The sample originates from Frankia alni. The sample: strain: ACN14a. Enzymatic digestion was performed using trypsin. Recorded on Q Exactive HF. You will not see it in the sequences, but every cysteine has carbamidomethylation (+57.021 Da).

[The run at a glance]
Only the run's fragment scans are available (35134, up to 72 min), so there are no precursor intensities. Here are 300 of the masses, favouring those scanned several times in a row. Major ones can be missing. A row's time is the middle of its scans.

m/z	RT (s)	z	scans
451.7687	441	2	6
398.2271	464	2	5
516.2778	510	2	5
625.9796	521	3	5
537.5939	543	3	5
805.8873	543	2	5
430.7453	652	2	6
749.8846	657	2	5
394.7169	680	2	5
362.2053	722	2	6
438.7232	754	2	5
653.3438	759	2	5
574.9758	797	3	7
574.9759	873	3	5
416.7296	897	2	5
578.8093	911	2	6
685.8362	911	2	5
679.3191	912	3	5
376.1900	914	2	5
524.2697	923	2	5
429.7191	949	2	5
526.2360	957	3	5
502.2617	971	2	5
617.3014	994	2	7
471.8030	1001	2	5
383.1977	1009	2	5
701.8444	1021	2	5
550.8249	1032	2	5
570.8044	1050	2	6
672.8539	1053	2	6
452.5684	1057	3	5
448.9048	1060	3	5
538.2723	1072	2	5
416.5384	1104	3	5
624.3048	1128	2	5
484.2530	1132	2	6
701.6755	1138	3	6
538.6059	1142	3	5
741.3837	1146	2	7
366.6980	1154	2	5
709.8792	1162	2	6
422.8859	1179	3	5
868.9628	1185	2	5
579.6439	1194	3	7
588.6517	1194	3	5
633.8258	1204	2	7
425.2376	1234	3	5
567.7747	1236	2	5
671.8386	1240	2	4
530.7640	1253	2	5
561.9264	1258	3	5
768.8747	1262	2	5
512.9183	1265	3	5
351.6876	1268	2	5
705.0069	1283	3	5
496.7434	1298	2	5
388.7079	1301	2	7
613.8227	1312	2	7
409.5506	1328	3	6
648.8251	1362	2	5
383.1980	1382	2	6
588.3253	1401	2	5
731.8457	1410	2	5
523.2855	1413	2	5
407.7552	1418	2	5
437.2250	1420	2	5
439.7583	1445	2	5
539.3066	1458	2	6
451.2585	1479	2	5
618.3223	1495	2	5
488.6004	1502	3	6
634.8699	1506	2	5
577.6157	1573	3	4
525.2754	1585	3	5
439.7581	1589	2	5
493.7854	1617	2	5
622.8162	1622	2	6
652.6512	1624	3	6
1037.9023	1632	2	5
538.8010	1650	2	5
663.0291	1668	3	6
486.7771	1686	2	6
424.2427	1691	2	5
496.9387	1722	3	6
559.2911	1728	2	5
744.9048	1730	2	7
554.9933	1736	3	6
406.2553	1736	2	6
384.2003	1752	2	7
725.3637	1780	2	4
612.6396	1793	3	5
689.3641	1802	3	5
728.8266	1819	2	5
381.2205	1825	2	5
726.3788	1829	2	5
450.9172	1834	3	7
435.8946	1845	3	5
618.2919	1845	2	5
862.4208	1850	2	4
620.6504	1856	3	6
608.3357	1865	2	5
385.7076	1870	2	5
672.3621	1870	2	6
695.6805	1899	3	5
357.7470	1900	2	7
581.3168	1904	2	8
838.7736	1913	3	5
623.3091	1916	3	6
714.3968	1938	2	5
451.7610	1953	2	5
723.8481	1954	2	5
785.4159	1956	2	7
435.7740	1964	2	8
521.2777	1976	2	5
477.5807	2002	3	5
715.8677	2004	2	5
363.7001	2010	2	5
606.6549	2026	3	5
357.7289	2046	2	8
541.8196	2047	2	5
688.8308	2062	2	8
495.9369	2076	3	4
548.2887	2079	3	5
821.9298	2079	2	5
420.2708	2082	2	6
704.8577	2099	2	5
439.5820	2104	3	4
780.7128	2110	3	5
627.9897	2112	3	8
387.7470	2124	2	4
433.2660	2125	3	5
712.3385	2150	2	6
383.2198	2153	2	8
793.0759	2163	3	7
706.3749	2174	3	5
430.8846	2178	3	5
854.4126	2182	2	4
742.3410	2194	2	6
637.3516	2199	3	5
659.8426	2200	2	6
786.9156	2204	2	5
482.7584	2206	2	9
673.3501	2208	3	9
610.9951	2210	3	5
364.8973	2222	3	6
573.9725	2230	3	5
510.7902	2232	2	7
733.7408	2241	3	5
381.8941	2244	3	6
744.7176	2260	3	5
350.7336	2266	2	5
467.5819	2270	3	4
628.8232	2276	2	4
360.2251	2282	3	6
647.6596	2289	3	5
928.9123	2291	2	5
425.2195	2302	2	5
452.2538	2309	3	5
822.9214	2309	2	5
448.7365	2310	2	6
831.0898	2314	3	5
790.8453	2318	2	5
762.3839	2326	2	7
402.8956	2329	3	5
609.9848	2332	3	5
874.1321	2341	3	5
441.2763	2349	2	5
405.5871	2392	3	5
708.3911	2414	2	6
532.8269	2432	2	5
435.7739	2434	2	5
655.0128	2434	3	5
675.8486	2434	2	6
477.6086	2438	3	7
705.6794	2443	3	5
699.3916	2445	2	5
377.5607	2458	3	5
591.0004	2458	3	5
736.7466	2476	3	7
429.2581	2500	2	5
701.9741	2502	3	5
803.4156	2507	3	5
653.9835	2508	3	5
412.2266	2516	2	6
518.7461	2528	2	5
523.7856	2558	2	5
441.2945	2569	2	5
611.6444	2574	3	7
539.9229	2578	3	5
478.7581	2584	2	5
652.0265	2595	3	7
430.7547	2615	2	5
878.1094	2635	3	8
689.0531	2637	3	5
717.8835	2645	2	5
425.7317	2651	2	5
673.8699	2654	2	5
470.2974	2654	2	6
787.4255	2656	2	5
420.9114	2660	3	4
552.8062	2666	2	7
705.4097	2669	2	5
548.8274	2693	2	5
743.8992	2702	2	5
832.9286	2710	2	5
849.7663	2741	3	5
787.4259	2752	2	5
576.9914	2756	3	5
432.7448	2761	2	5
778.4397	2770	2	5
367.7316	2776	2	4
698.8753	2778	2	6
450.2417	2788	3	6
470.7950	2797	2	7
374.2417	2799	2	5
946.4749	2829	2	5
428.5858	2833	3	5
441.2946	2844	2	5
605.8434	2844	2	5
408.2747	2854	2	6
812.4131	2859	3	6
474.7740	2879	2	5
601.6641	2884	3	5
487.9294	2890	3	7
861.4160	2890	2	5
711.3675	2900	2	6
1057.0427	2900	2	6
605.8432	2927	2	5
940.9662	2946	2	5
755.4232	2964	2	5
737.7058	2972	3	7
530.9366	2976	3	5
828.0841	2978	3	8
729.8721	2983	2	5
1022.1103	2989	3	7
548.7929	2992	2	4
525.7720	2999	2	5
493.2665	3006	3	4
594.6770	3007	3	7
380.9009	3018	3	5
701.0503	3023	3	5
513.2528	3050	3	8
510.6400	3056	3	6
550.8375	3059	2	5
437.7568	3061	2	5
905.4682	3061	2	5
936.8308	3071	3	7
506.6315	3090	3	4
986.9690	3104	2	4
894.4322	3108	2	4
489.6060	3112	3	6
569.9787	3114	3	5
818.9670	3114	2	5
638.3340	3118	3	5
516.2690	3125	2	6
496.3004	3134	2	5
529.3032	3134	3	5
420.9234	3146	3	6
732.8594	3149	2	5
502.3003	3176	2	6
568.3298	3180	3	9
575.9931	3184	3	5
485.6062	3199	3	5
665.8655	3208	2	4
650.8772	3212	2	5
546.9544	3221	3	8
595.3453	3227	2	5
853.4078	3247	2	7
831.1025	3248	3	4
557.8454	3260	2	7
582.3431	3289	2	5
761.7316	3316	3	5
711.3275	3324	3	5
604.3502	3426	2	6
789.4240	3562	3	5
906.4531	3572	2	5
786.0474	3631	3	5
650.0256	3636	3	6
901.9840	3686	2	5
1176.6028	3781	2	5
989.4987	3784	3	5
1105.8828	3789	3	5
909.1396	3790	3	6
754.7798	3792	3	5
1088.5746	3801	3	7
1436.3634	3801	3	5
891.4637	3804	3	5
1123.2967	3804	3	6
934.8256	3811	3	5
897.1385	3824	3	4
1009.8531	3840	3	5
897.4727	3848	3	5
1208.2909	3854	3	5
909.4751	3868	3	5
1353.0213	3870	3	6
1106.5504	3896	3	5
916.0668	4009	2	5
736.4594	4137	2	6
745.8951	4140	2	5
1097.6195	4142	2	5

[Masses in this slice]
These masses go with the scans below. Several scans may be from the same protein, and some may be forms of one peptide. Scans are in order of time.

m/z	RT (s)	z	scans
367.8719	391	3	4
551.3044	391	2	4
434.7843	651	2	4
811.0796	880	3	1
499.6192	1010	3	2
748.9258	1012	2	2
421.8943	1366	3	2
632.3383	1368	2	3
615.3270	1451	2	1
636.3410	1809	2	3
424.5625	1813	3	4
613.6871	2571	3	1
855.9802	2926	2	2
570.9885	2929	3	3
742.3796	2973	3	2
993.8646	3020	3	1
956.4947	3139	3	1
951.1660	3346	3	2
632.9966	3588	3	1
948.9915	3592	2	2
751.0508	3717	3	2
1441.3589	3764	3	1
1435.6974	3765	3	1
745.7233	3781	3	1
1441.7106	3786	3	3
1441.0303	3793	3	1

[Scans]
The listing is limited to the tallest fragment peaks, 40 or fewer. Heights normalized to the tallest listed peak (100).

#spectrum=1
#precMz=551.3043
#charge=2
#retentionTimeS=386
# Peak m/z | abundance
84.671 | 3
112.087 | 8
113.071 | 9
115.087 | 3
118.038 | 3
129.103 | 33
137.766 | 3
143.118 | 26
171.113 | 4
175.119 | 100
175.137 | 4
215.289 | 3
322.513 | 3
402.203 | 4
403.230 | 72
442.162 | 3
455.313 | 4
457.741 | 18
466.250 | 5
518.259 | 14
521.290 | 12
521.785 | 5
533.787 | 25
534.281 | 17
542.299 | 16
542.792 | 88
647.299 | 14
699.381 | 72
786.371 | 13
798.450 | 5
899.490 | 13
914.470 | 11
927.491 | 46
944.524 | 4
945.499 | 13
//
Peaks accounted for:
m/z 175.12: y1 +R
m/z 403.23: y3 +VE
m/z 518.26: y4 +D
m/z 647.30: y5 +E
m/z 402.20: y6 2+ +R
m/z 466.25: y7 2+ +K
m/z 171.11: b2 +GI
m/z 455.31: b4 +KR
m/z 699.38: b6 +ED
m/z 798.45: b7 +V
m/z 927.49: b8 +E
m/z 786.37: y6-NH3
m/z 914.47: y7-NH3
m/z 457.74: y7-NH3 2+
m/z 143.12: a2
m/z 899.49: a8
m/z 542.30: parent-H2O 2+
m/z 542.79: parent-NH3 2+
m/z 112.09: imm. R-NH3
Best candidate: GIKREDVER, probability 0.99
Protein: Elongation factor Tu (tuf, Q0RRS3)

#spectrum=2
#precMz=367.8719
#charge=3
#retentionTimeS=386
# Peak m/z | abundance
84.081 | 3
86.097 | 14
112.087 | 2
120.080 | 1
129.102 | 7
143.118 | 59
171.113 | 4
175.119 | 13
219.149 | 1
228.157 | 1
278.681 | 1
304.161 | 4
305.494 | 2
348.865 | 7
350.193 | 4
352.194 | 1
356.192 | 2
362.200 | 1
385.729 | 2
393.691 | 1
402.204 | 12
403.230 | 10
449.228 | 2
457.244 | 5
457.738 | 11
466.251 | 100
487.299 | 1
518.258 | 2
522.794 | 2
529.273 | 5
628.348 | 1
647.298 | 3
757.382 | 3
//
The same neutral mass as scan 1, in a different charge state and at about the same time. The peaks in common include scan 1's b2, y1, y3, y4, y5, y6 2+ and y7 2+.
Peaks accounted for:
m/z 175.12: y1 +R
m/z 304.16: y2 +E
m/z 403.23: y3 +V
m/z 518.26: y4 +D
m/z 647.30: y5 +E
m/z 402.20: y6 2+ +R
m/z 466.25: y7 2+ +K
m/z 522.79: y8 2+ +I
m/z 348.87: y8 3+
m/z 171.11: b2 +GI
m/z 228.16: b4 2+ +KR
m/z 350.19: b6 2+ +ED
m/z 393.69: y6-NH3 2+
m/z 457.24: y7-H2O 2+
m/z 457.74: y7-NH3 2+
m/z 143.12: a2
m/z 362.20: parent-NH3 3+
m/z 529.27: internal KRED
m/z 84.08: imm. K-NH3
m/z 86.10: imm. L/I
m/z 112.09: imm. R-NH3
Best candidate: GIKREDVER, probability 0.99
Protein: Elongation factor Tu (tuf, Q0RRS3)

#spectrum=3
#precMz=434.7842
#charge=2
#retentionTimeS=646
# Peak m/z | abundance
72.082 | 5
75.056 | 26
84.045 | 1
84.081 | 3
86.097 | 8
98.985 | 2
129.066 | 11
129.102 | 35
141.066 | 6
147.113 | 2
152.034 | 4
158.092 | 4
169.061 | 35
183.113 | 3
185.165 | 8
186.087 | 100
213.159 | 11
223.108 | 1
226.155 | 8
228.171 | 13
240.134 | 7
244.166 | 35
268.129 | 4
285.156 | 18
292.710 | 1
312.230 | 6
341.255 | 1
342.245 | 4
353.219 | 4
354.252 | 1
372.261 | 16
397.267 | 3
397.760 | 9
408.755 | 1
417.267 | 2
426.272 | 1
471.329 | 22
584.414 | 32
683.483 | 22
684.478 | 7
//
Peaks accounted for:
m/z 147.11: y1 +K
m/z 244.17: y2 +P
m/z 372.26: y3 +K
m/z 471.33: y4 +V
m/z 584.41: y5 +I
m/z 292.71: y5 2+
m/z 683.48: y6 +V
m/z 342.25: y6 2+
m/z 186.09: b2 +GQ
m/z 285.16: b3 +V
m/z 129.10: y1-H2O
m/z 226.16: y2-H2O
m/z 354.25: y3-H2O
m/z 397.76: y7-NH3 2+
m/z 169.06: b2-NH3
m/z 268.13: b3-NH3
m/z 353.22: b7-NH3 2+
m/z 158.09: a2
m/z 426.27: parent-NH3 2+
m/z 185.17: internal VI-CO
m/z 213.16: internal VI
m/z 228.17: internal VK
m/z 312.23: internal VIV
m/z 341.26: internal IVK
m/z 72.08: imm. V
m/z 84.05: imm. Q-NH3
m/z 84.08: imm. K-NH3
m/z 86.10: imm. L/I
Best candidate: GQVIVKPK, probability 0.99
Protein: Elongation factor Tu (tuf, Q0RRS3)

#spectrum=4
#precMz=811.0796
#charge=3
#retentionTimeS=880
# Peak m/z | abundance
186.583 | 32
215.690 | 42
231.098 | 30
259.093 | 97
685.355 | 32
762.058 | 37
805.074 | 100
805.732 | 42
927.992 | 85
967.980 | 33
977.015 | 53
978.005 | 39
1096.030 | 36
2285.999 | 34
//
Peaks accounted for: -
Best candidate: no reliable match

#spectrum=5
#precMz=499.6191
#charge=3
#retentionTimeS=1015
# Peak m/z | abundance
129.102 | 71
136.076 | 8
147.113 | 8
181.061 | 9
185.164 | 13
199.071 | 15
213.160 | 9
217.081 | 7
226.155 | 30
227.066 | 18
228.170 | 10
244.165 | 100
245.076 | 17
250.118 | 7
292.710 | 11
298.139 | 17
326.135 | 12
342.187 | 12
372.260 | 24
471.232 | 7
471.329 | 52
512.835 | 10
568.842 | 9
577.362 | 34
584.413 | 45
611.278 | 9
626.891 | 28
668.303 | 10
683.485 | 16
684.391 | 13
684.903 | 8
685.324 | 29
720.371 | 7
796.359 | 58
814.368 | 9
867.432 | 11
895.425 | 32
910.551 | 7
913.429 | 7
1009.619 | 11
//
Relative to scan 3, this peptide measures about 628.28 Da heavier. The peaks in common include scan 3's y1, y2, y3, y4, y5, y5 2+ and y6. Shifted by that mass: scan 3's b2 to 814.37 (b7 here), b3 to 913.43 (b8 here).
Peaks accounted for:
m/z 147.11: y1 +K
m/z 244.17: y2 +P
m/z 372.26: y3 +K
m/z 471.33: y4 +V
m/z 584.41: y5 +I
m/z 292.71: y5 2+
m/z 683.49: y6 +V
m/z 512.84: y9 2+ +RGQ
m/z 577.36: y10 2+ +E
m/z 626.89: y11 2+ +V
m/z 245.08: b2 +ED
m/z 814.37: b7
m/z 913.43: b8 +V
m/z 129.10: y1-H2O
m/z 226.16: y2-H2O
m/z 568.84: y10-NH3 2+
m/z 227.07: b2-H2O
m/z 326.14: b3-H2O
m/z 611.28: b5-H2O
m/z 668.30: b6-H2O
m/z 796.36: b7-H2O
m/z 895.43: b8-H2O
m/z 217.08: a2
m/z 185.16: internal VI-CO
m/z 213.16: internal VI
m/z 228.17: internal VK
m/z 342.19: internal RGQ
m/z 471.23: internal ERGQ
Best candidate: EDVERGQVIVKPK, probability 0.99
Protein: Elongation factor Tu (tuf, Q0RRS3)

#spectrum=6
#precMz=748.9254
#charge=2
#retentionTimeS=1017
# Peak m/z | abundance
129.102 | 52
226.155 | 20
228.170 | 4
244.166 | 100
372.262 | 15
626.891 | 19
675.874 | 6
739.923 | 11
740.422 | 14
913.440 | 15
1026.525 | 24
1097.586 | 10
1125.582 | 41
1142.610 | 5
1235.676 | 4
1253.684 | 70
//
The same neutral mass as scan 5, in a different charge state and at about the same time. The peaks in common include scan 5's b8, y2, y3 and y11 2+.
Peaks accounted for:
m/z 244.17: y2 +PK
m/z 372.26: y3 +K
m/z 626.89: y11 2+
m/z 913.44: b8
m/z 1026.53: b9 +I
m/z 1125.58: b10 +V
m/z 1253.68: b11 +K
m/z 675.87: b12 2+ +P
m/z 129.10: y1-H2O
m/z 226.16: y2-H2O
m/z 1235.68: b11-H2O
m/z 739.92: parent-H2O 2+
m/z 228.17: internal VK
m/z 740.42: parent-H2O 2+ M+1
Best candidate: EDVERGQVIVKPK, probability 0.99
Protein: Elongation factor Tu (tuf, Q0RRS3)

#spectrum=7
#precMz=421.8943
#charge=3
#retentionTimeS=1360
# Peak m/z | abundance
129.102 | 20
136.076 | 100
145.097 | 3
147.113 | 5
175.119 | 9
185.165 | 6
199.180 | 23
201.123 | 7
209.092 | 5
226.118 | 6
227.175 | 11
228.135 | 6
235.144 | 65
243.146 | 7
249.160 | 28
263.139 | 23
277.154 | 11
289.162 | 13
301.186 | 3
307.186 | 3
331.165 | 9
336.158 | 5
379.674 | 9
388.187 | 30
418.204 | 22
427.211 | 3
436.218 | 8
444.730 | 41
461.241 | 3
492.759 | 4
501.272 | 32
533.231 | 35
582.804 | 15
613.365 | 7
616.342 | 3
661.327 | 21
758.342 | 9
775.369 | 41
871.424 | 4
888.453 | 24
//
Peaks accounted for:
m/z 175.12: y1 +R
m/z 289.16: y3 +GG
m/z 418.20: y4 +E
m/z 533.23: y5 +D
m/z 661.33: y6 +K
m/z 331.17: y6 2+
m/z 775.37: y7 +N
m/z 388.19: y7 2+
m/z 888.45: y8 +L
m/z 444.73: y8 2+
m/z 501.27: y9 2+ +I
m/z 582.80: y10 2+ +Y
m/z 263.14: b2 +VY
m/z 758.34: y7-NH3
m/z 379.67: y7-NH3 2+
m/z 871.42: y8-NH3
m/z 436.22: y8-NH3 2+
m/z 492.76: y9-NH3 2+
m/z 235.14: a2
m/z 199.18: internal IL-CO
m/z 227.18: internal IL
m/z 228.14: internal LN
m/z 243.15: internal NK
m/z 249.16: internal YI-CO
m/z 277.15: internal YI
m/z 136.08: imm. Y
Best candidate: VYILNKDEGGR, probability 0.99
Protein: Elongation factor Tu (tuf, Q0RRS3)

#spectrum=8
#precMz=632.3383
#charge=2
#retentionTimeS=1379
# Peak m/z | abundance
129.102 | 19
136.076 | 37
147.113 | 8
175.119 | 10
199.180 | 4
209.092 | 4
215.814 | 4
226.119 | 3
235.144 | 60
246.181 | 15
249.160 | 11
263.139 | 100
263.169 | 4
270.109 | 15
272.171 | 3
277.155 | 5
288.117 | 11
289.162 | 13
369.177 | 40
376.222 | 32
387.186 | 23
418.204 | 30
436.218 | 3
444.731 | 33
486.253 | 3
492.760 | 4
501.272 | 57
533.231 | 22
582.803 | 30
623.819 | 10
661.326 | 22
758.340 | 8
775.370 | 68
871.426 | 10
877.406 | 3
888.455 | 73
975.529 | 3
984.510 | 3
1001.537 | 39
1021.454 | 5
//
The same neutral mass as scan 7, at another charge and at about the same time. The peaks in common include that scan's y4, y5, y6, y7, y8, y8 2+, y9 2+ and y10 2+.
Peaks accounted for:
m/z 175.12: y1 +R
m/z 289.16: y3 +GG
m/z 418.20: y4 +E
m/z 533.23: y5 +D
m/z 661.33: y6 +K
m/z 775.37: y7 +N
m/z 888.46: y8 +L
m/z 444.73: y8 2+
m/z 1001.54: y9 +I
m/z 501.27: y9 2+
m/z 582.80: y10 2+ +Y
m/z 263.14: b2 +VY
m/z 376.22: b3 +I
m/z 758.34: y7-NH3
m/z 871.43: y8-NH3
m/z 436.22: y8-NH3 2+
m/z 984.51: y9-NH3
m/z 492.76: y9-NH3 2+
m/z 235.14: a2
m/z 623.82: parent-NH3 2+
m/z 249.16: internal YI-CO
m/z 277.16: internal YI
m/z 136.08: imm. Y
Best candidate: VYILNKDEGGR, probability 0.99
Protein: Elongation factor Tu (tuf, Q0RRS3)

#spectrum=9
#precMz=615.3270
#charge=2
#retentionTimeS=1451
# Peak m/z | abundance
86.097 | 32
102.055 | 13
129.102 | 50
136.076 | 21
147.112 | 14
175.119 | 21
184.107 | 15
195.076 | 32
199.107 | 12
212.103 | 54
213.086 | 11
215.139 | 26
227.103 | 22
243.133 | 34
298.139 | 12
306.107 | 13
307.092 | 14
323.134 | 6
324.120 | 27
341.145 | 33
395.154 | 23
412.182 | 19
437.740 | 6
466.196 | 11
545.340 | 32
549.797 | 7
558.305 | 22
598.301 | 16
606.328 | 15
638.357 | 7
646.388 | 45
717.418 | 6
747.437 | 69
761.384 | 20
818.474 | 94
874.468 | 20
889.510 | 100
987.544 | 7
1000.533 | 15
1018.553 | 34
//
Peaks accounted for: -
Best candidate: no peptide assigned

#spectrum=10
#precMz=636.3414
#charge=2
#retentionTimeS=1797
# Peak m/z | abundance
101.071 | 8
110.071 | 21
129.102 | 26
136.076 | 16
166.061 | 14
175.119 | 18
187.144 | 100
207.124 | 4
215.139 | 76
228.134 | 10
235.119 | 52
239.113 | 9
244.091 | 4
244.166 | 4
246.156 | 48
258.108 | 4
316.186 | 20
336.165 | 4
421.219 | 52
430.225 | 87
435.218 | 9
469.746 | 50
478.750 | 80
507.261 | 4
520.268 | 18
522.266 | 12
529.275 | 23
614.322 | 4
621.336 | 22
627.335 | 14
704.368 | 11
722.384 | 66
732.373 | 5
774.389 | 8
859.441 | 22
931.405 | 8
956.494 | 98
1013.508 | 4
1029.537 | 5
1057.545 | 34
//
Peaks accounted for:
m/z 175.12: y1 +R
m/z 246.16: y2 +A
m/z 522.27: y4 +FE
m/z 621.34: y5 +V
m/z 722.38: y6 +T
m/z 859.44: y7 +H
m/z 430.23: y7 2+
m/z 956.49: y8 +P
m/z 478.75: y8 2+
m/z 1057.55: y9 +T
m/z 529.28: y9 2+
m/z 215.14: b2 +TI
m/z 316.19: b3 +T
m/z 704.37: y6-H2O
m/z 421.22: y7-H2O 2+
m/z 469.75: y8-H2O 2+
m/z 520.27: y9-H2O 2+
m/z 187.14: a2
m/z 627.34: parent-H2O 2+
m/z 207.12: internal PH-CO
m/z 235.12: internal PH
m/z 239.11: internal HT
m/z 336.17: internal TPH
m/z 110.07: imm. H
Best candidate: TITPHTVFEAR, probability 0.99
Protein: Elongation factor Tu (tuf, Q0RRS3)

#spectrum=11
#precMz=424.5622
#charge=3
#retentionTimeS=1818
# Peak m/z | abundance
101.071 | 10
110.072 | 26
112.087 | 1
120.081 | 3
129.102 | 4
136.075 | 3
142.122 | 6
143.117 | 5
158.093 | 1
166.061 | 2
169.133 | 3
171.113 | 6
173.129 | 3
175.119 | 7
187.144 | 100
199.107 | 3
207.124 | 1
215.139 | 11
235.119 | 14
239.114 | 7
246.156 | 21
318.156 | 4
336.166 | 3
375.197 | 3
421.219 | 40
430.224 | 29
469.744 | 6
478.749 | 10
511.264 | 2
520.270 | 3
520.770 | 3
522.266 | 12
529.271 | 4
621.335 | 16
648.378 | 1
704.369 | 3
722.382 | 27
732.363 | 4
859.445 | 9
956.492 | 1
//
Same neutral mass as scan 10, at another charge and at about the same time. Shared peaks include scan 10's y4, y5, y6, y7, y7 2+, y8, y8 2+ and y9 2+.
Peaks accounted for:
m/z 175.12: y1 +R
m/z 246.16: y2 +A
m/z 375.20: y3 +E
m/z 522.27: y4 +F
m/z 621.34: y5 +V
m/z 722.38: y6 +T
m/z 859.45: y7 +H
m/z 430.22: y7 2+
m/z 956.49: y8 +P
m/z 478.75: y8 2+
m/z 529.27: y9 2+ +T
m/z 215.14: b2 +TI
m/z 158.09: y1-NH3
m/z 704.37: y6-H2O
m/z 421.22: y7-H2O 2+
m/z 469.74: y8-H2O 2+
m/z 520.27: y9-H2O 2+
m/z 187.14: a2
m/z 171.11: internal TP-CO
m/z 199.11: internal TP
m/z 207.12: internal PH-CO
m/z 235.12: internal PH
m/z 239.11: internal HT
m/z 318.16: internal TPH-H2O
m/z 336.17: internal TPH
m/z 110.07: imm. H
m/z 112.09: imm. R-NH3
m/z 120.08: imm. F
m/z 520.77: y9-H2O 2+ M+1
Best candidate: TITPHTVFEAR, probability 0.99
Protein: Elongation factor Tu (tuf, Q0RRS3)

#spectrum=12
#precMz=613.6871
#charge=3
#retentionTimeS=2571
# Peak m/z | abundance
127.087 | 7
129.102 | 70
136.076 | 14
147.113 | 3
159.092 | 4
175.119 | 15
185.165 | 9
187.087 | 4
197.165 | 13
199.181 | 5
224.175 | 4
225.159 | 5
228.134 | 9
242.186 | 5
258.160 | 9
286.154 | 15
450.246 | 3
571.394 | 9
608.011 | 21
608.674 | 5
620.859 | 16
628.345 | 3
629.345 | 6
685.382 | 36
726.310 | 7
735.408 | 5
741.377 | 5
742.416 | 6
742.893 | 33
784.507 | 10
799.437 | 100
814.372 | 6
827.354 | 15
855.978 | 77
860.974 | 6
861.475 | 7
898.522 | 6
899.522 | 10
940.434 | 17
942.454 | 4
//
Peaks accounted for:
m/z 175.12: y1 +R
m/z 571.39: y5
m/z 784.51: y7 +NV
m/z 899.52: y8 +D
m/z 620.86: y12 2+
m/z 685.38: y13 2+ +E
m/z 742.89: y14 2+ +D
m/z 799.44: y15 2+ +L
m/z 855.98: y16 2+ +L
m/z 242.19: b2 +KL
m/z 224.18: b2-H2O
m/z 225.16: b2-NH3
m/z 608.01: parent-NH3 3+
Best candidate: KLLDEGRAGDNVGLLLR, probability 0.99
Protein: Elongation factor Tu (tuf, Q0RRS3)

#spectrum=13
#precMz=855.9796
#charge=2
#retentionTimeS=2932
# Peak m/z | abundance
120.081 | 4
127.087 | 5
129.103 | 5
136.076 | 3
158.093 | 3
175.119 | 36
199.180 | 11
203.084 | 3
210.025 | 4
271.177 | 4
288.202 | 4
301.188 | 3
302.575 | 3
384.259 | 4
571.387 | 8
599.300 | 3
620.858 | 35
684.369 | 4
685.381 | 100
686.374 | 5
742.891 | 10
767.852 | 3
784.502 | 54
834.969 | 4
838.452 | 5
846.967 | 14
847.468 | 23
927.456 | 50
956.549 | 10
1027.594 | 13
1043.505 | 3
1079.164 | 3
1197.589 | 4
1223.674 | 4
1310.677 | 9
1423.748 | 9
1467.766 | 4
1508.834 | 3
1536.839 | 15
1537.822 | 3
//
Relative to scan 12, this peptide measures about 128.09 Da lighter. Shared peaks include scan 12's y1, y5, y7, y12 2+, y13 2+ and y14 2+.
Peaks accounted for:
m/z 175.12: y1 +R
m/z 288.20: y2 +L
m/z 571.39: y5 +GLL
m/z 784.50: y7 +NV
m/z 956.55: y9 +GD
m/z 1027.59: y10 +A
m/z 620.86: y12 2+ +GR
m/z 685.38: y13 2+ +E
m/z 742.89: y14 2+ +D
m/z 684.37: b6
m/z 927.46: b9 +AGD
m/z 1197.59: b12 +NVG
m/z 599.30: b12 2+
m/z 1310.68: b13 +L
m/z 1423.75: b14 +L
m/z 1536.84: b15 +L
m/z 158.09: y1-NH3
m/z 271.18: y2-NH3
m/z 384.26: y3-NH3
m/z 1223.67: y12-NH3
m/z 1467.77: y14-NH3
m/z 199.18: a2
m/z 1508.83: a15
m/z 846.97: parent-H2O 2+
m/z 847.47: parent-NH3 2+
Best candidate: LLDEGRAGDNVGLLLR, probability 0.99
Protein: Elongation factor Tu (tuf, Q0RRS3)

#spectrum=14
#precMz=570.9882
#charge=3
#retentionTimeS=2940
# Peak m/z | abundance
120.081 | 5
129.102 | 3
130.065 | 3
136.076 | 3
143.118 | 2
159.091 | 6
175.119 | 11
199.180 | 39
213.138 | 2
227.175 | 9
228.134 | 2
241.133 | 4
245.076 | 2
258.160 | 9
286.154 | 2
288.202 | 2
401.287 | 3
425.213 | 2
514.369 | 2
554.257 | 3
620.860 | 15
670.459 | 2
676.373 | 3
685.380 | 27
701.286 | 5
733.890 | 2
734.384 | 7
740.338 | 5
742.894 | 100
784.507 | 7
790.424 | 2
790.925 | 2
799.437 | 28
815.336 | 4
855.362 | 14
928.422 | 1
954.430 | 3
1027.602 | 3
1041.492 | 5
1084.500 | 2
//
Same neutral mass as scan 13, at another charge and at about the same time. Recurring here: scan 13's y1, y2, y7, y12 2+, y13 2+ and y14 2+.
Peaks accounted for:
m/z 175.12: y1 +R
m/z 288.20: y2 +L
m/z 401.29: y3 +L
m/z 514.37: y4 +L
m/z 670.46: y6 +VG
m/z 784.51: y7 +N
m/z 620.86: y12 2+
m/z 685.38: y13 2+ +E
m/z 742.89: y14 2+ +D
m/z 799.44: y15 2+ +L
m/z 227.18: b2 +LL
m/z 1041.49: b10
m/z 676.37: y13-H2O 2+
m/z 733.89: y14-H2O 2+
m/z 734.38: y14-NH3 2+
m/z 790.42: y15-H2O 2+
m/z 790.93: y15-NH3 2+
m/z 199.18: a2
m/z 245.08: internal DE
Best candidate: LLDEGRAGDNVGLLLR, probability 0.99
Protein: Elongation factor Tu (tuf, Q0RRS3)

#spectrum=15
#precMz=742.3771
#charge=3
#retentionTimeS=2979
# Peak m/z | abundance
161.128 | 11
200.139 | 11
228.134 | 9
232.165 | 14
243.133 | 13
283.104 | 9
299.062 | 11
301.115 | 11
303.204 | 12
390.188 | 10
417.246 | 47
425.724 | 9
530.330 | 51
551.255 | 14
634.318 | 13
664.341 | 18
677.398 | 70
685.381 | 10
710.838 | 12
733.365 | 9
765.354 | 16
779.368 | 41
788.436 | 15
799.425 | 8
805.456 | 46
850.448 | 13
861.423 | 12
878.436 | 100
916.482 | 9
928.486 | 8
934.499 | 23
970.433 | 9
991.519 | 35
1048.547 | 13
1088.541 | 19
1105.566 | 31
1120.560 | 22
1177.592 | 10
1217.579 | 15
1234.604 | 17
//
Peaks accounted for: -
Best candidate: no peptide assigned

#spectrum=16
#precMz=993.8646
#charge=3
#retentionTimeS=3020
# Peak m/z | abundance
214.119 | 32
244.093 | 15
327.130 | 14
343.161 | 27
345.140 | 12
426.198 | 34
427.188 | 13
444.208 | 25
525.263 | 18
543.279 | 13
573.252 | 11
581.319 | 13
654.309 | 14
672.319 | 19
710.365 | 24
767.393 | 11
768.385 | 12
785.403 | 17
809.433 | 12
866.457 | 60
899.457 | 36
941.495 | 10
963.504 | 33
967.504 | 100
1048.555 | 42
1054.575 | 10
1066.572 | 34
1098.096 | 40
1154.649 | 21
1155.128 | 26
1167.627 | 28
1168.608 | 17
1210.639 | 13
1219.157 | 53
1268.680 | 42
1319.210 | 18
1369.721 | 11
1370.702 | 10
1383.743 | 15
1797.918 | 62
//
Peaks accounted for:
m/z 581.32: y4
m/z 710.37: y5 +E
m/z 809.43: y6 +V
m/z 866.46: y7 +G
m/z 967.50: y8 +T
m/z 1066.57: y9 +V
m/z 1167.63: y10 +T
m/z 1268.68: y11 +T
m/z 1369.72: y12 +T
m/z 1797.92: y16
m/z 899.46: y16 2+
m/z 963.50: y17 2+ +K
m/z 1048.56: y19 2+ +GI
m/z 1098.10: y20 2+ +V
m/z 1154.65: y21 2+ +I
m/z 1219.16: y22 2+ +E
m/z 1319.21: y24 2+ +TV
m/z 1383.74: y25 2+ +E
m/z 214.12: b2 +VN
m/z 343.16: b3 +E
m/z 444.21: b4 +T
m/z 543.28: b5 +V
m/z 672.32: b6 +E
m/z 785.40: b7 +I
m/z 941.50: b9 +VG
m/z 1054.58: b10 +I
m/z 1210.64: y22-NH3 2+
m/z 426.20: b4-H2O
m/z 427.19: b4-NH3
m/z 525.26: b5-H2O
m/z 654.31: b6-H2O
m/z 767.39: b7-H2O
m/z 768.39: b7-NH3
m/z 244.09: internal NE
m/z 327.13: internal NET-H2O
m/z 345.14: internal NET
Best candidate: VNETVEIVGIKPETTTTTVTGVEMFRK, probability 0.99
Protein: Elongation factor Tu (tuf, Q0RRS3)

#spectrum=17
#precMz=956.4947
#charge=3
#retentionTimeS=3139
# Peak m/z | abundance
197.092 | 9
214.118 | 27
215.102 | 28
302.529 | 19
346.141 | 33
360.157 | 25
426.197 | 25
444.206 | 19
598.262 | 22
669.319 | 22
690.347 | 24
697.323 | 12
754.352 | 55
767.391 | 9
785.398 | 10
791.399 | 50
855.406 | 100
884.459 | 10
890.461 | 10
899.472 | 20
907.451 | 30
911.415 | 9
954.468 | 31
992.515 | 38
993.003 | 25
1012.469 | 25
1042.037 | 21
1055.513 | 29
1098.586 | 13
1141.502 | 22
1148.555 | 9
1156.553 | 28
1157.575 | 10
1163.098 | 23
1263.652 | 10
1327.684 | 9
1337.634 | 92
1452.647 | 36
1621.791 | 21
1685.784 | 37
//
Against scan 16, this peptide measures about 112.11 Da lighter. Shared peaks include scan 16's b2, b4 and b7. Shifted by that mass: scan 16's y5 to 598.26 (y4 here), y6 to 697.32 (y5 here), y7 to 754.35 (y6 here), y8 to 855.41 (y7 here), y9 to 954.47 (y8 here).
Peaks accounted for:
m/z 598.26: y4
m/z 697.32: y5 +V
m/z 754.35: y6 +G
m/z 855.41: y7 +T
m/z 954.47: y8 +V
m/z 1055.51: y9 +T
m/z 1156.55: y10 +T
m/z 1685.78: y15
m/z 907.45: y16 2+ +K
m/z 992.52: y18 2+ +GI
m/z 1042.04: y19 2+ +V
m/z 1098.59: y20 2+ +I
m/z 1163.10: y21 2+ +E
m/z 1327.68: y24 2+ +ETV
m/z 214.12: b2 +VN
m/z 444.21: b4 +ET
m/z 785.40: b7 +VEI
m/z 884.46: b8 +V
m/z 791.40: y7-CH4SO
m/z 1621.79: y15-CH4SO
m/z 197.09: b2-NH3
m/z 426.20: b4-H2O
m/z 767.39: b7-H2O
Best candidate: VNETVEIVGIKPETTTTTVTGVEM(ox)FR, probability 0.99
Protein: Elongation factor Tu (tuf, Q0RRS3)

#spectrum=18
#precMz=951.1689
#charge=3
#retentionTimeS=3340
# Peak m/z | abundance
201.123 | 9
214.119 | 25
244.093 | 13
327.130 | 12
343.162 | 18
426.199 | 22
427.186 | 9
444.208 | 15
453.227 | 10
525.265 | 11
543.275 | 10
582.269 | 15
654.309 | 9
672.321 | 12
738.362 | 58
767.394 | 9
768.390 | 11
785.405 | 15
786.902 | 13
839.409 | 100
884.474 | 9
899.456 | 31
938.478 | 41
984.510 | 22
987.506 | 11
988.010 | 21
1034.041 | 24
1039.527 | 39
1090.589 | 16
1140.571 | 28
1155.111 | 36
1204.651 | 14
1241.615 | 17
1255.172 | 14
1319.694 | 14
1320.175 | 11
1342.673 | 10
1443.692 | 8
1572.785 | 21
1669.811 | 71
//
Relative to scan 17, the neutral mass is about 15.98 Da lighter. Recurring here: scan 17's b2, b4, b7 and b8. Shifted by that mass: that scan's y6 to 738.36, y8 to 938.48, y9 to 1039.53, y10 to 1140.57, y15 to 1669.81.
Peaks accounted for:
m/z 453.23: y3 +MFR
m/z 582.27: y4 +E
m/z 738.36: y6 +GV
m/z 839.41: y7 +T
m/z 938.48: y8 +V
m/z 1039.53: y9 +T
m/z 1140.57: y10 +T
m/z 1241.62: y11 +T
m/z 1342.67: y12 +T
m/z 1669.81: y15 +PET
m/z 899.46: y16 2+ +K
m/z 984.51: y18 2+ +GI
m/z 1034.04: y19 2+ +V
m/z 1090.59: y20 2+ +I
m/z 1155.11: y21 2+ +E
m/z 1204.65: y22 2+ +V
m/z 1255.17: y23 2+ +T
m/z 1319.69: y24 2+ +E
m/z 214.12: b2 +VN
m/z 343.16: b3 +E
m/z 444.21: b4 +T
m/z 543.28: b5 +V
m/z 672.32: b6 +E
m/z 785.41: b7 +I
m/z 884.47: b8 +V
m/z 426.20: b4-H2O
m/z 427.19: b4-NH3
m/z 525.27: b5-H2O
m/z 654.31: b6-H2O
m/z 767.39: b7-H2O
m/z 768.39: b7-NH3
m/z 201.12: internal TV
m/z 244.09: internal NE
Best candidate: VNETVEIVGIKPETTTTTVTGVEMFR, probability 0.90
Protein: Elongation factor Tu (tuf, Q0RRS3)

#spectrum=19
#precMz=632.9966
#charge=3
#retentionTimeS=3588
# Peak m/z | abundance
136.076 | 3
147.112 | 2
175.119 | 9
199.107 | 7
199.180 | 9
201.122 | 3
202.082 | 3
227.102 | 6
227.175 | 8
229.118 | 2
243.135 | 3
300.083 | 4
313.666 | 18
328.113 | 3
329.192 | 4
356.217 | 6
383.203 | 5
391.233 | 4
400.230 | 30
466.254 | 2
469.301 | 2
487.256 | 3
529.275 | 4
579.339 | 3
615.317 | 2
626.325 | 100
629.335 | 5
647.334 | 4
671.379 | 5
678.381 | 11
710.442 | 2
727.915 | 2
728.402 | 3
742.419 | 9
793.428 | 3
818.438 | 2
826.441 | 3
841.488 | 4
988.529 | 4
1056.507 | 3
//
Peaks accounted for:
m/z 175.12: y1 +R
m/z 400.23: y3 +PQ
m/z 529.28: y4 +E
m/z 626.33: y5 +P
m/z 313.67: y5 2+
m/z 826.44: y7 +SI
m/z 227.18: b2 +LL
m/z 356.22: b3 +E
m/z 469.30: b4 +L
m/z 671.38: b6 +MA
m/z 742.42: b7 +A
m/z 841.49: b8 +V
m/z 383.20: y3-NH3
m/z 199.18: a2
m/z 199.11: internal PE-CO
m/z 201.12: internal SI
m/z 227.10: internal PE
m/z 243.14: internal LE
m/z 487.26: internal LELM
Best candidate: LLELMAAVDDSIPEPQR, probability 0.99
Protein: Elongation factor Tu (tuf, Q0RRS3)

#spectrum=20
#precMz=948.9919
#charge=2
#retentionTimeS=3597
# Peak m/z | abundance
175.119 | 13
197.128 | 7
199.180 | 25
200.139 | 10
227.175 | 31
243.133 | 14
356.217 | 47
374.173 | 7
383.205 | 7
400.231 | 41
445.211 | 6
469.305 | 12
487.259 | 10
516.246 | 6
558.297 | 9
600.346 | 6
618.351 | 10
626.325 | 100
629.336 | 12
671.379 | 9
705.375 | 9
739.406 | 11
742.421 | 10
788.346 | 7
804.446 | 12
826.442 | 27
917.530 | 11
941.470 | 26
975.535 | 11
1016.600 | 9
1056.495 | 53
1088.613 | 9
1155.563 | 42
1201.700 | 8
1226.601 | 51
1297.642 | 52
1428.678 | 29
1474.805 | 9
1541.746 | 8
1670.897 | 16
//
The same neutral mass as scan 19, at another charge and at about the same time. Recurring here: scan 19's b3, b4, b6, b7, y1, y3, y5 and y7.
Peaks accounted for:
m/z 175.12: y1 +R
m/z 400.23: y3 +PQ
m/z 626.33: y5 +PE
m/z 739.41: y6 +I
m/z 826.44: y7 +S
m/z 941.47: y8 +D
m/z 1056.50: y9 +D
m/z 1155.56: y10 +V
m/z 1226.60: y11 +A
m/z 1297.64: y12 +A
m/z 1428.68: y13 +M
m/z 227.18: b2 +LL
m/z 356.22: b3 +E
m/z 469.31: b4 +L
m/z 600.35: b5 +M
m/z 671.38: b6 +A
m/z 742.42: b7 +A
m/z 383.21: y3-NH3
m/z 199.18: a2
m/z 243.13: internal LE
m/z 374.17: internal ELM
m/z 445.21: internal ELMA
m/z 487.26: internal LELM
Best candidate: LLELMAAVDDSIPEPQR, probability 0.99
Protein: Elongation factor Tu (tuf, Q0RRS3)

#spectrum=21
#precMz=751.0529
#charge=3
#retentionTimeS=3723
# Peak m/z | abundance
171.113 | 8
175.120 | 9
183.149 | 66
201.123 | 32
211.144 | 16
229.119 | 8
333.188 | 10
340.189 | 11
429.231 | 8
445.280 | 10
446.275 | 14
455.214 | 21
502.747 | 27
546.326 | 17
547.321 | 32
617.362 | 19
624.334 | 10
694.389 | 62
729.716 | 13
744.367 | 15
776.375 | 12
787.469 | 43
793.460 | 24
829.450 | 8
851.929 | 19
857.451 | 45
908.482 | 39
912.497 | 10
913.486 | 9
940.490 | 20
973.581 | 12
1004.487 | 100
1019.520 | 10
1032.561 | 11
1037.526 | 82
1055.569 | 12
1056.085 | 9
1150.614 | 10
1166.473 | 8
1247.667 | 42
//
Peaks accounted for:
m/z 175.12: y1 +R
m/z 333.19: y3 +TG
m/z 446.28: y4 +I
m/z 547.32: y5 +T
m/z 694.39: y6 +F
m/z 793.46: y7 +V
m/z 908.48: y8 +D
m/z 1037.53: y9 +E
m/z 1150.61: y10 +I
m/z 1247.67: y11 +P
m/z 624.33: y11 2+
m/z 229.12: b2 +DI
m/z 744.37: b6
m/z 857.45: b7 +L
m/z 429.23: b7 2+
m/z 1004.49: b8 +M(ox)
m/z 502.75: b8 2+
m/z 1019.52: y9-H2O
m/z 940.49: b8-CH4SO
m/z 201.12: a2
m/z 729.72: parent-CH4SO 3+
m/z 183.15: internal PI-CO
m/z 211.14: internal PI
m/z 340.19: internal PIE
m/z 455.21: internal PIED
Best candidate: DIDRPFLM(ox)PIEDVFTITGR, probability 0.99
Protein: Elongation factor Tu (tuf, Q0RRS3)
Probable co-eluting peptide: SGETEDTFIADLSVGLATGQIK (3+, m/z 751.38): y4 445.28, y5 546.33, y6 617.36, y8 787.47

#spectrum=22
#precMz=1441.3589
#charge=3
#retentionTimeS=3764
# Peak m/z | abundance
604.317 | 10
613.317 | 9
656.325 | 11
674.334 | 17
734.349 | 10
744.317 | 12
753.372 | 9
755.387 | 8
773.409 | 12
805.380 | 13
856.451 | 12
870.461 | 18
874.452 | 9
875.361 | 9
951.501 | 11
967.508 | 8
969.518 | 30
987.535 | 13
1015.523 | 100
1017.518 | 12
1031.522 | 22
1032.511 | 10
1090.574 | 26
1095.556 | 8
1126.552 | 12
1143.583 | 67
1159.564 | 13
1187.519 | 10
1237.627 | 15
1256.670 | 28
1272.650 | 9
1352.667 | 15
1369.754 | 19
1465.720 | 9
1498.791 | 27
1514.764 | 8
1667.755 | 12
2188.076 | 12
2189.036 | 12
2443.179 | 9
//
Peaks accounted for:
m/z 734.35: y6
m/z 805.38: y7 +A
m/z 1015.52: y9 +PI
m/z 1143.58: y10 +Q
m/z 1256.67: y11 +I
m/z 1369.75: y12 +L
m/z 1498.79: y13 +E
m/z 2443.18: y22
m/z 674.33: b7
m/z 773.41: b8 +V
m/z 874.45: b9 +T
m/z 987.54: b10 +L
m/z 1126.55: y10-NH3
m/z 656.33: b7-H2O
m/z 755.39: b8-H2O
m/z 969.52: b10-H2O
Best candidate: TTDVTGVVTLPEGTEMVM(ox)PGDNTEMTVELIQPIAMEEGLR via the M+2 peak, probability 0.35; else TTDVTGVVTLPEGTEM(ox)VMPGDNTEMTVELIQPIAMEEGLR via the M+2 peak, probability 0.30; else TTDVTGVVTLPEGTEMVM(ox)PGDN(deam)TEMTVELIQPIAMEEGLR via the M+1 peak, probability 0.15; else TTDVTGVVTLPEGTEMVMPGDNTEM(ox)TVELIQPIAMEEGLR via the M+2 peak, probability 0.05
Protein: Elongation factor Tu (tuf, Q0RRS3)

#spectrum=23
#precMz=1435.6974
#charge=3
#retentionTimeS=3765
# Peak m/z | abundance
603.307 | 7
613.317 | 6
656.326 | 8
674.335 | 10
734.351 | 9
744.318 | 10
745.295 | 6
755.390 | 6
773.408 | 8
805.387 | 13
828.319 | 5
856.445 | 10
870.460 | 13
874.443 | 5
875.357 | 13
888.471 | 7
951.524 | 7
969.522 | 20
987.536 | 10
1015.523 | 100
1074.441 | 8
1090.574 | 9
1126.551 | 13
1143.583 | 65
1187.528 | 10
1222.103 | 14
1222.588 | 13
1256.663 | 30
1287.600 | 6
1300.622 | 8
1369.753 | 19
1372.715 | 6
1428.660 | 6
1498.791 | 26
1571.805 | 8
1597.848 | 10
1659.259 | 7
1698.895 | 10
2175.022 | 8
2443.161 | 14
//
Peaks accounted for:
m/z 603.31: y5
m/z 734.35: y6 +M
m/z 805.39: y7 +A
m/z 1015.52: y9 +PI
m/z 1143.58: y10 +Q
m/z 1256.66: y11 +I
m/z 1369.75: y12 +L
m/z 1498.79: y13 +E
m/z 1597.85: y14 +V
m/z 1698.90: y15 +T
m/z 2443.16: y22
m/z 1222.10: y22 2+
m/z 1287.60: y23 2+ +M
m/z 1659.26: y30 2+
m/z 674.34: b7
m/z 773.41: b8 +V
m/z 874.44: b9 +T
m/z 987.54: b10 +L
m/z 1126.55: y10-NH3
m/z 656.33: b7-H2O
m/z 755.39: b8-H2O
m/z 856.45: b9-H2O
m/z 969.52: b10-H2O
Best candidate: TTDVTGVVTLPEGTEMVMPGDNTEMTVELIQPIAMEEGLR via the M+1 peak, probability 0.90
Protein: Elongation factor Tu (tuf, Q0RRS3)

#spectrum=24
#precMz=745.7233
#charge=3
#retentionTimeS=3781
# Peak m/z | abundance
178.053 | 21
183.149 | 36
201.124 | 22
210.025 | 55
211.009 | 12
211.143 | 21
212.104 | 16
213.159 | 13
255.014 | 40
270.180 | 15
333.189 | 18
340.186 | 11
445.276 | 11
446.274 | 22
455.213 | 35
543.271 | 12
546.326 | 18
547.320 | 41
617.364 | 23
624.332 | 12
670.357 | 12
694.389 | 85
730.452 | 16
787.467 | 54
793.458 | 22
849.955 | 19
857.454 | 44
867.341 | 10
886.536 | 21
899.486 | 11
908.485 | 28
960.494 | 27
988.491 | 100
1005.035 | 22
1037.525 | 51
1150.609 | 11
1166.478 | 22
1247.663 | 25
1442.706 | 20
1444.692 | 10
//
Relative to scan 21, the neutral mass is about 15.99 Da lighter. The peaks in common include scan 21's y5, y6, y7, y8, y9, y10, y11 and y11 2+. Shifted by that mass: that scan's b8 to 988.49.
Peaks accounted for:
m/z 333.19: y3 +TGR
m/z 446.27: y4 +I
m/z 547.32: y5 +T
m/z 694.39: y6 +F
m/z 793.46: y7 +V
m/z 908.49: y8 +D
m/z 1037.53: y9 +E
m/z 1150.61: y10 +I
m/z 1247.66: y11 +P
m/z 624.33: y11 2+
m/z 857.45: b7
m/z 988.49: b8 +M
m/z 543.27: b9 2+ +P
m/z 1442.71: b12 +IED
m/z 201.12: a2
m/z 960.49: a8
m/z 183.15: internal PI-CO
m/z 211.14: internal PI
m/z 340.19: internal PIE
m/z 455.21: internal PIED
Best candidate: DIDRPFLMPIEDVFTITGR, probability 0.99
Protein: Elongation factor Tu (tuf, Q0RRS3)

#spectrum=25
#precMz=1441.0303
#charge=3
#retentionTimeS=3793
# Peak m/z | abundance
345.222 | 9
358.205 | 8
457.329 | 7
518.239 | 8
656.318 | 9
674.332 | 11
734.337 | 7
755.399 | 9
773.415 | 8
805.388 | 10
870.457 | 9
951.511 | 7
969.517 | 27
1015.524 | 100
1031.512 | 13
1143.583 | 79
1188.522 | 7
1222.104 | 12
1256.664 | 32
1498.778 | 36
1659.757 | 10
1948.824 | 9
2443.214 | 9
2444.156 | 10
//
Peaks accounted for:
m/z 345.22: y3 +GLR
m/z 734.34: y6 +MEE
m/z 805.39: y7 +A
m/z 1015.52: y9 +PI
m/z 1143.58: y10 +Q
m/z 1256.66: y11 +I
m/z 1498.78: y13 +EL
m/z 2443.21: y22
m/z 1222.10: y22 2+
m/z 518.24: b5
m/z 674.33: b7 +GV
m/z 773.42: b8 +V
m/z 656.32: b7-H2O
m/z 755.40: b8-H2O
m/z 969.52: b10-H2O
Best candidate: TTDVTGVVTLPEGTEM(ox)VMPGDNTEMTVELIQPIAMEEGLR via the M+1 peak, probability 0.35; else TTDVTGVVTLPEGTEMVM(ox)PGDNTEMTVELIQPIAMEEGLR via the M+1 peak, probability 0.35; else TTDVTGVVTLPEGTEMVMPGDNTEM(ox)TVELIQPIAMEEGLR via the M+1 peak, probability 0.05
Same sequence; the site is what is uncertain.
Protein: Elongation factor Tu (tuf, Q0RRS3), if the peptide is right

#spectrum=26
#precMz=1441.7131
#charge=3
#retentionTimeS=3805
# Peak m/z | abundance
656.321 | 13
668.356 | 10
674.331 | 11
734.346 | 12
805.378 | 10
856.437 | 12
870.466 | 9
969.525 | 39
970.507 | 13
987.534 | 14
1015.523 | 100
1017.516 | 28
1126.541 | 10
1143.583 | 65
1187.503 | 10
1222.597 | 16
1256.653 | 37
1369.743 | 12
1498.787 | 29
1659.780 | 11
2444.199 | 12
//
Peaks accounted for:
m/z 734.35: y6
m/z 805.38: y7 +A
m/z 1015.52: y9 +PI
m/z 1143.58: y10 +Q
m/z 1256.65: y11 +I
m/z 1369.74: y12 +L
m/z 1498.79: y13 +E
m/z 674.33: b7
m/z 987.53: b10 +VTL
m/z 1126.54: y10-NH3
m/z 656.32: b7-H2O
m/z 856.44: b9-H2O
m/z 969.53: b10-H2O
Best candidate: TTDVTGVVTLPEGTEMVMPGDNTEM(ox)TVELIQPIAMEEGLR via the M+3 peak, probability 0.15; else TTDVTGVVTLPEGTEMVM(ox)PGDNTEMTVELIQPIAMEEGLR via the M+3 peak, probability 0.10; else TTDVTGVVTLPEGTEM(ox)VMPGDN(deam)TEMTVELIQPIAMEEGLR via the M+2 peak, probability 0.10; else TTDVTGVVTLPEGTEM(ox)VMPGDNTEMTVELIQPIAMEEGLR via the M+3 peak, probability 0.10
Protein: Elongation factor Tu (tuf, Q0RRS3), if the peptide is right

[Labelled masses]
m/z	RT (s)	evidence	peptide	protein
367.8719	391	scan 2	GIKREDVER	tuf
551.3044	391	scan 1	GIKREDVER	tuf
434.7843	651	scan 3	GQVIVKPK	tuf
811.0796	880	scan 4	no label	-
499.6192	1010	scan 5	EDVERGQVIVKPK	tuf
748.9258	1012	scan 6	EDVERGQVIVKPK	tuf
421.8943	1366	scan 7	VYILNKDEGGR	tuf
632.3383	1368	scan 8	VYILNKDEGGR	tuf
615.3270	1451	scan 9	no label	-
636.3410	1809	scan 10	TITPHTVFEAR	tuf
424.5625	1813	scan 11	TITPHTVFEAR	tuf
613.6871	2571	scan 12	KLLDEGRAGDNVGLLLR	tuf
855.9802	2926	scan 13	LLDEGRAGDNVGLLLR	tuf
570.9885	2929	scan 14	LLDEGRAGDNVGLLLR	tuf
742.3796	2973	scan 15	no label	-
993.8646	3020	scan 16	VNETVEIVGIKPETTTTTVTGVEMFRK	tuf
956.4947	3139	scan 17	VNETVEIVGIKPETTTTTVTGVEM(ox)FR	tuf
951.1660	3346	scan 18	VNETVEIVGIKPETTTTTVTGVEMFR	tuf
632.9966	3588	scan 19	LLELMAAVDDSIPEPQR	tuf
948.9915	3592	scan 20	LLELMAAVDDSIPEPQR	tuf
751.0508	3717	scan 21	DIDRPFLM(ox)PIEDVFTITGR	tuf
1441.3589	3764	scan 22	TTDVTGVVTLPEGTEMVM(ox)PGDNTEMTVELIQPIAMEEGLR via the M+2 peak (modification uncertain)	tuf
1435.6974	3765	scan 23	TTDVTGVVTLPEGTEMVMPGDNTEMTVELIQPIAMEEGLR via the M+1 peak	tuf
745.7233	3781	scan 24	DIDRPFLMPIEDVFTITGR	tuf
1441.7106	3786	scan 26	TTDVTGVVTLPEGTEMVMPGDNTEM(ox)TVELIQPIAMEEGLR via the M+3 peak (only a guess)	tuf, if the peptide is right
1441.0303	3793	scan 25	TTDVTGVVTLPEGTEM(ox)VMPGDNTEMTVELIQPIAMEEGLR via the M+1 peak (only a guess)	tuf, if the peptide is right

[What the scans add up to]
- Scans 1, 2, 3, 5, 6, 7, 8, 10, 11, 12, 13, 14, 16, 17, 18, 19, 20, 21, 22, 23 and 24: 12 peptides of Elongation factor Tu (tuf, Q0RRS3). These scans cover residues 191-226, 241-322 and 338-377 of its 397 residues. Scans 25 and 26 may belong here too.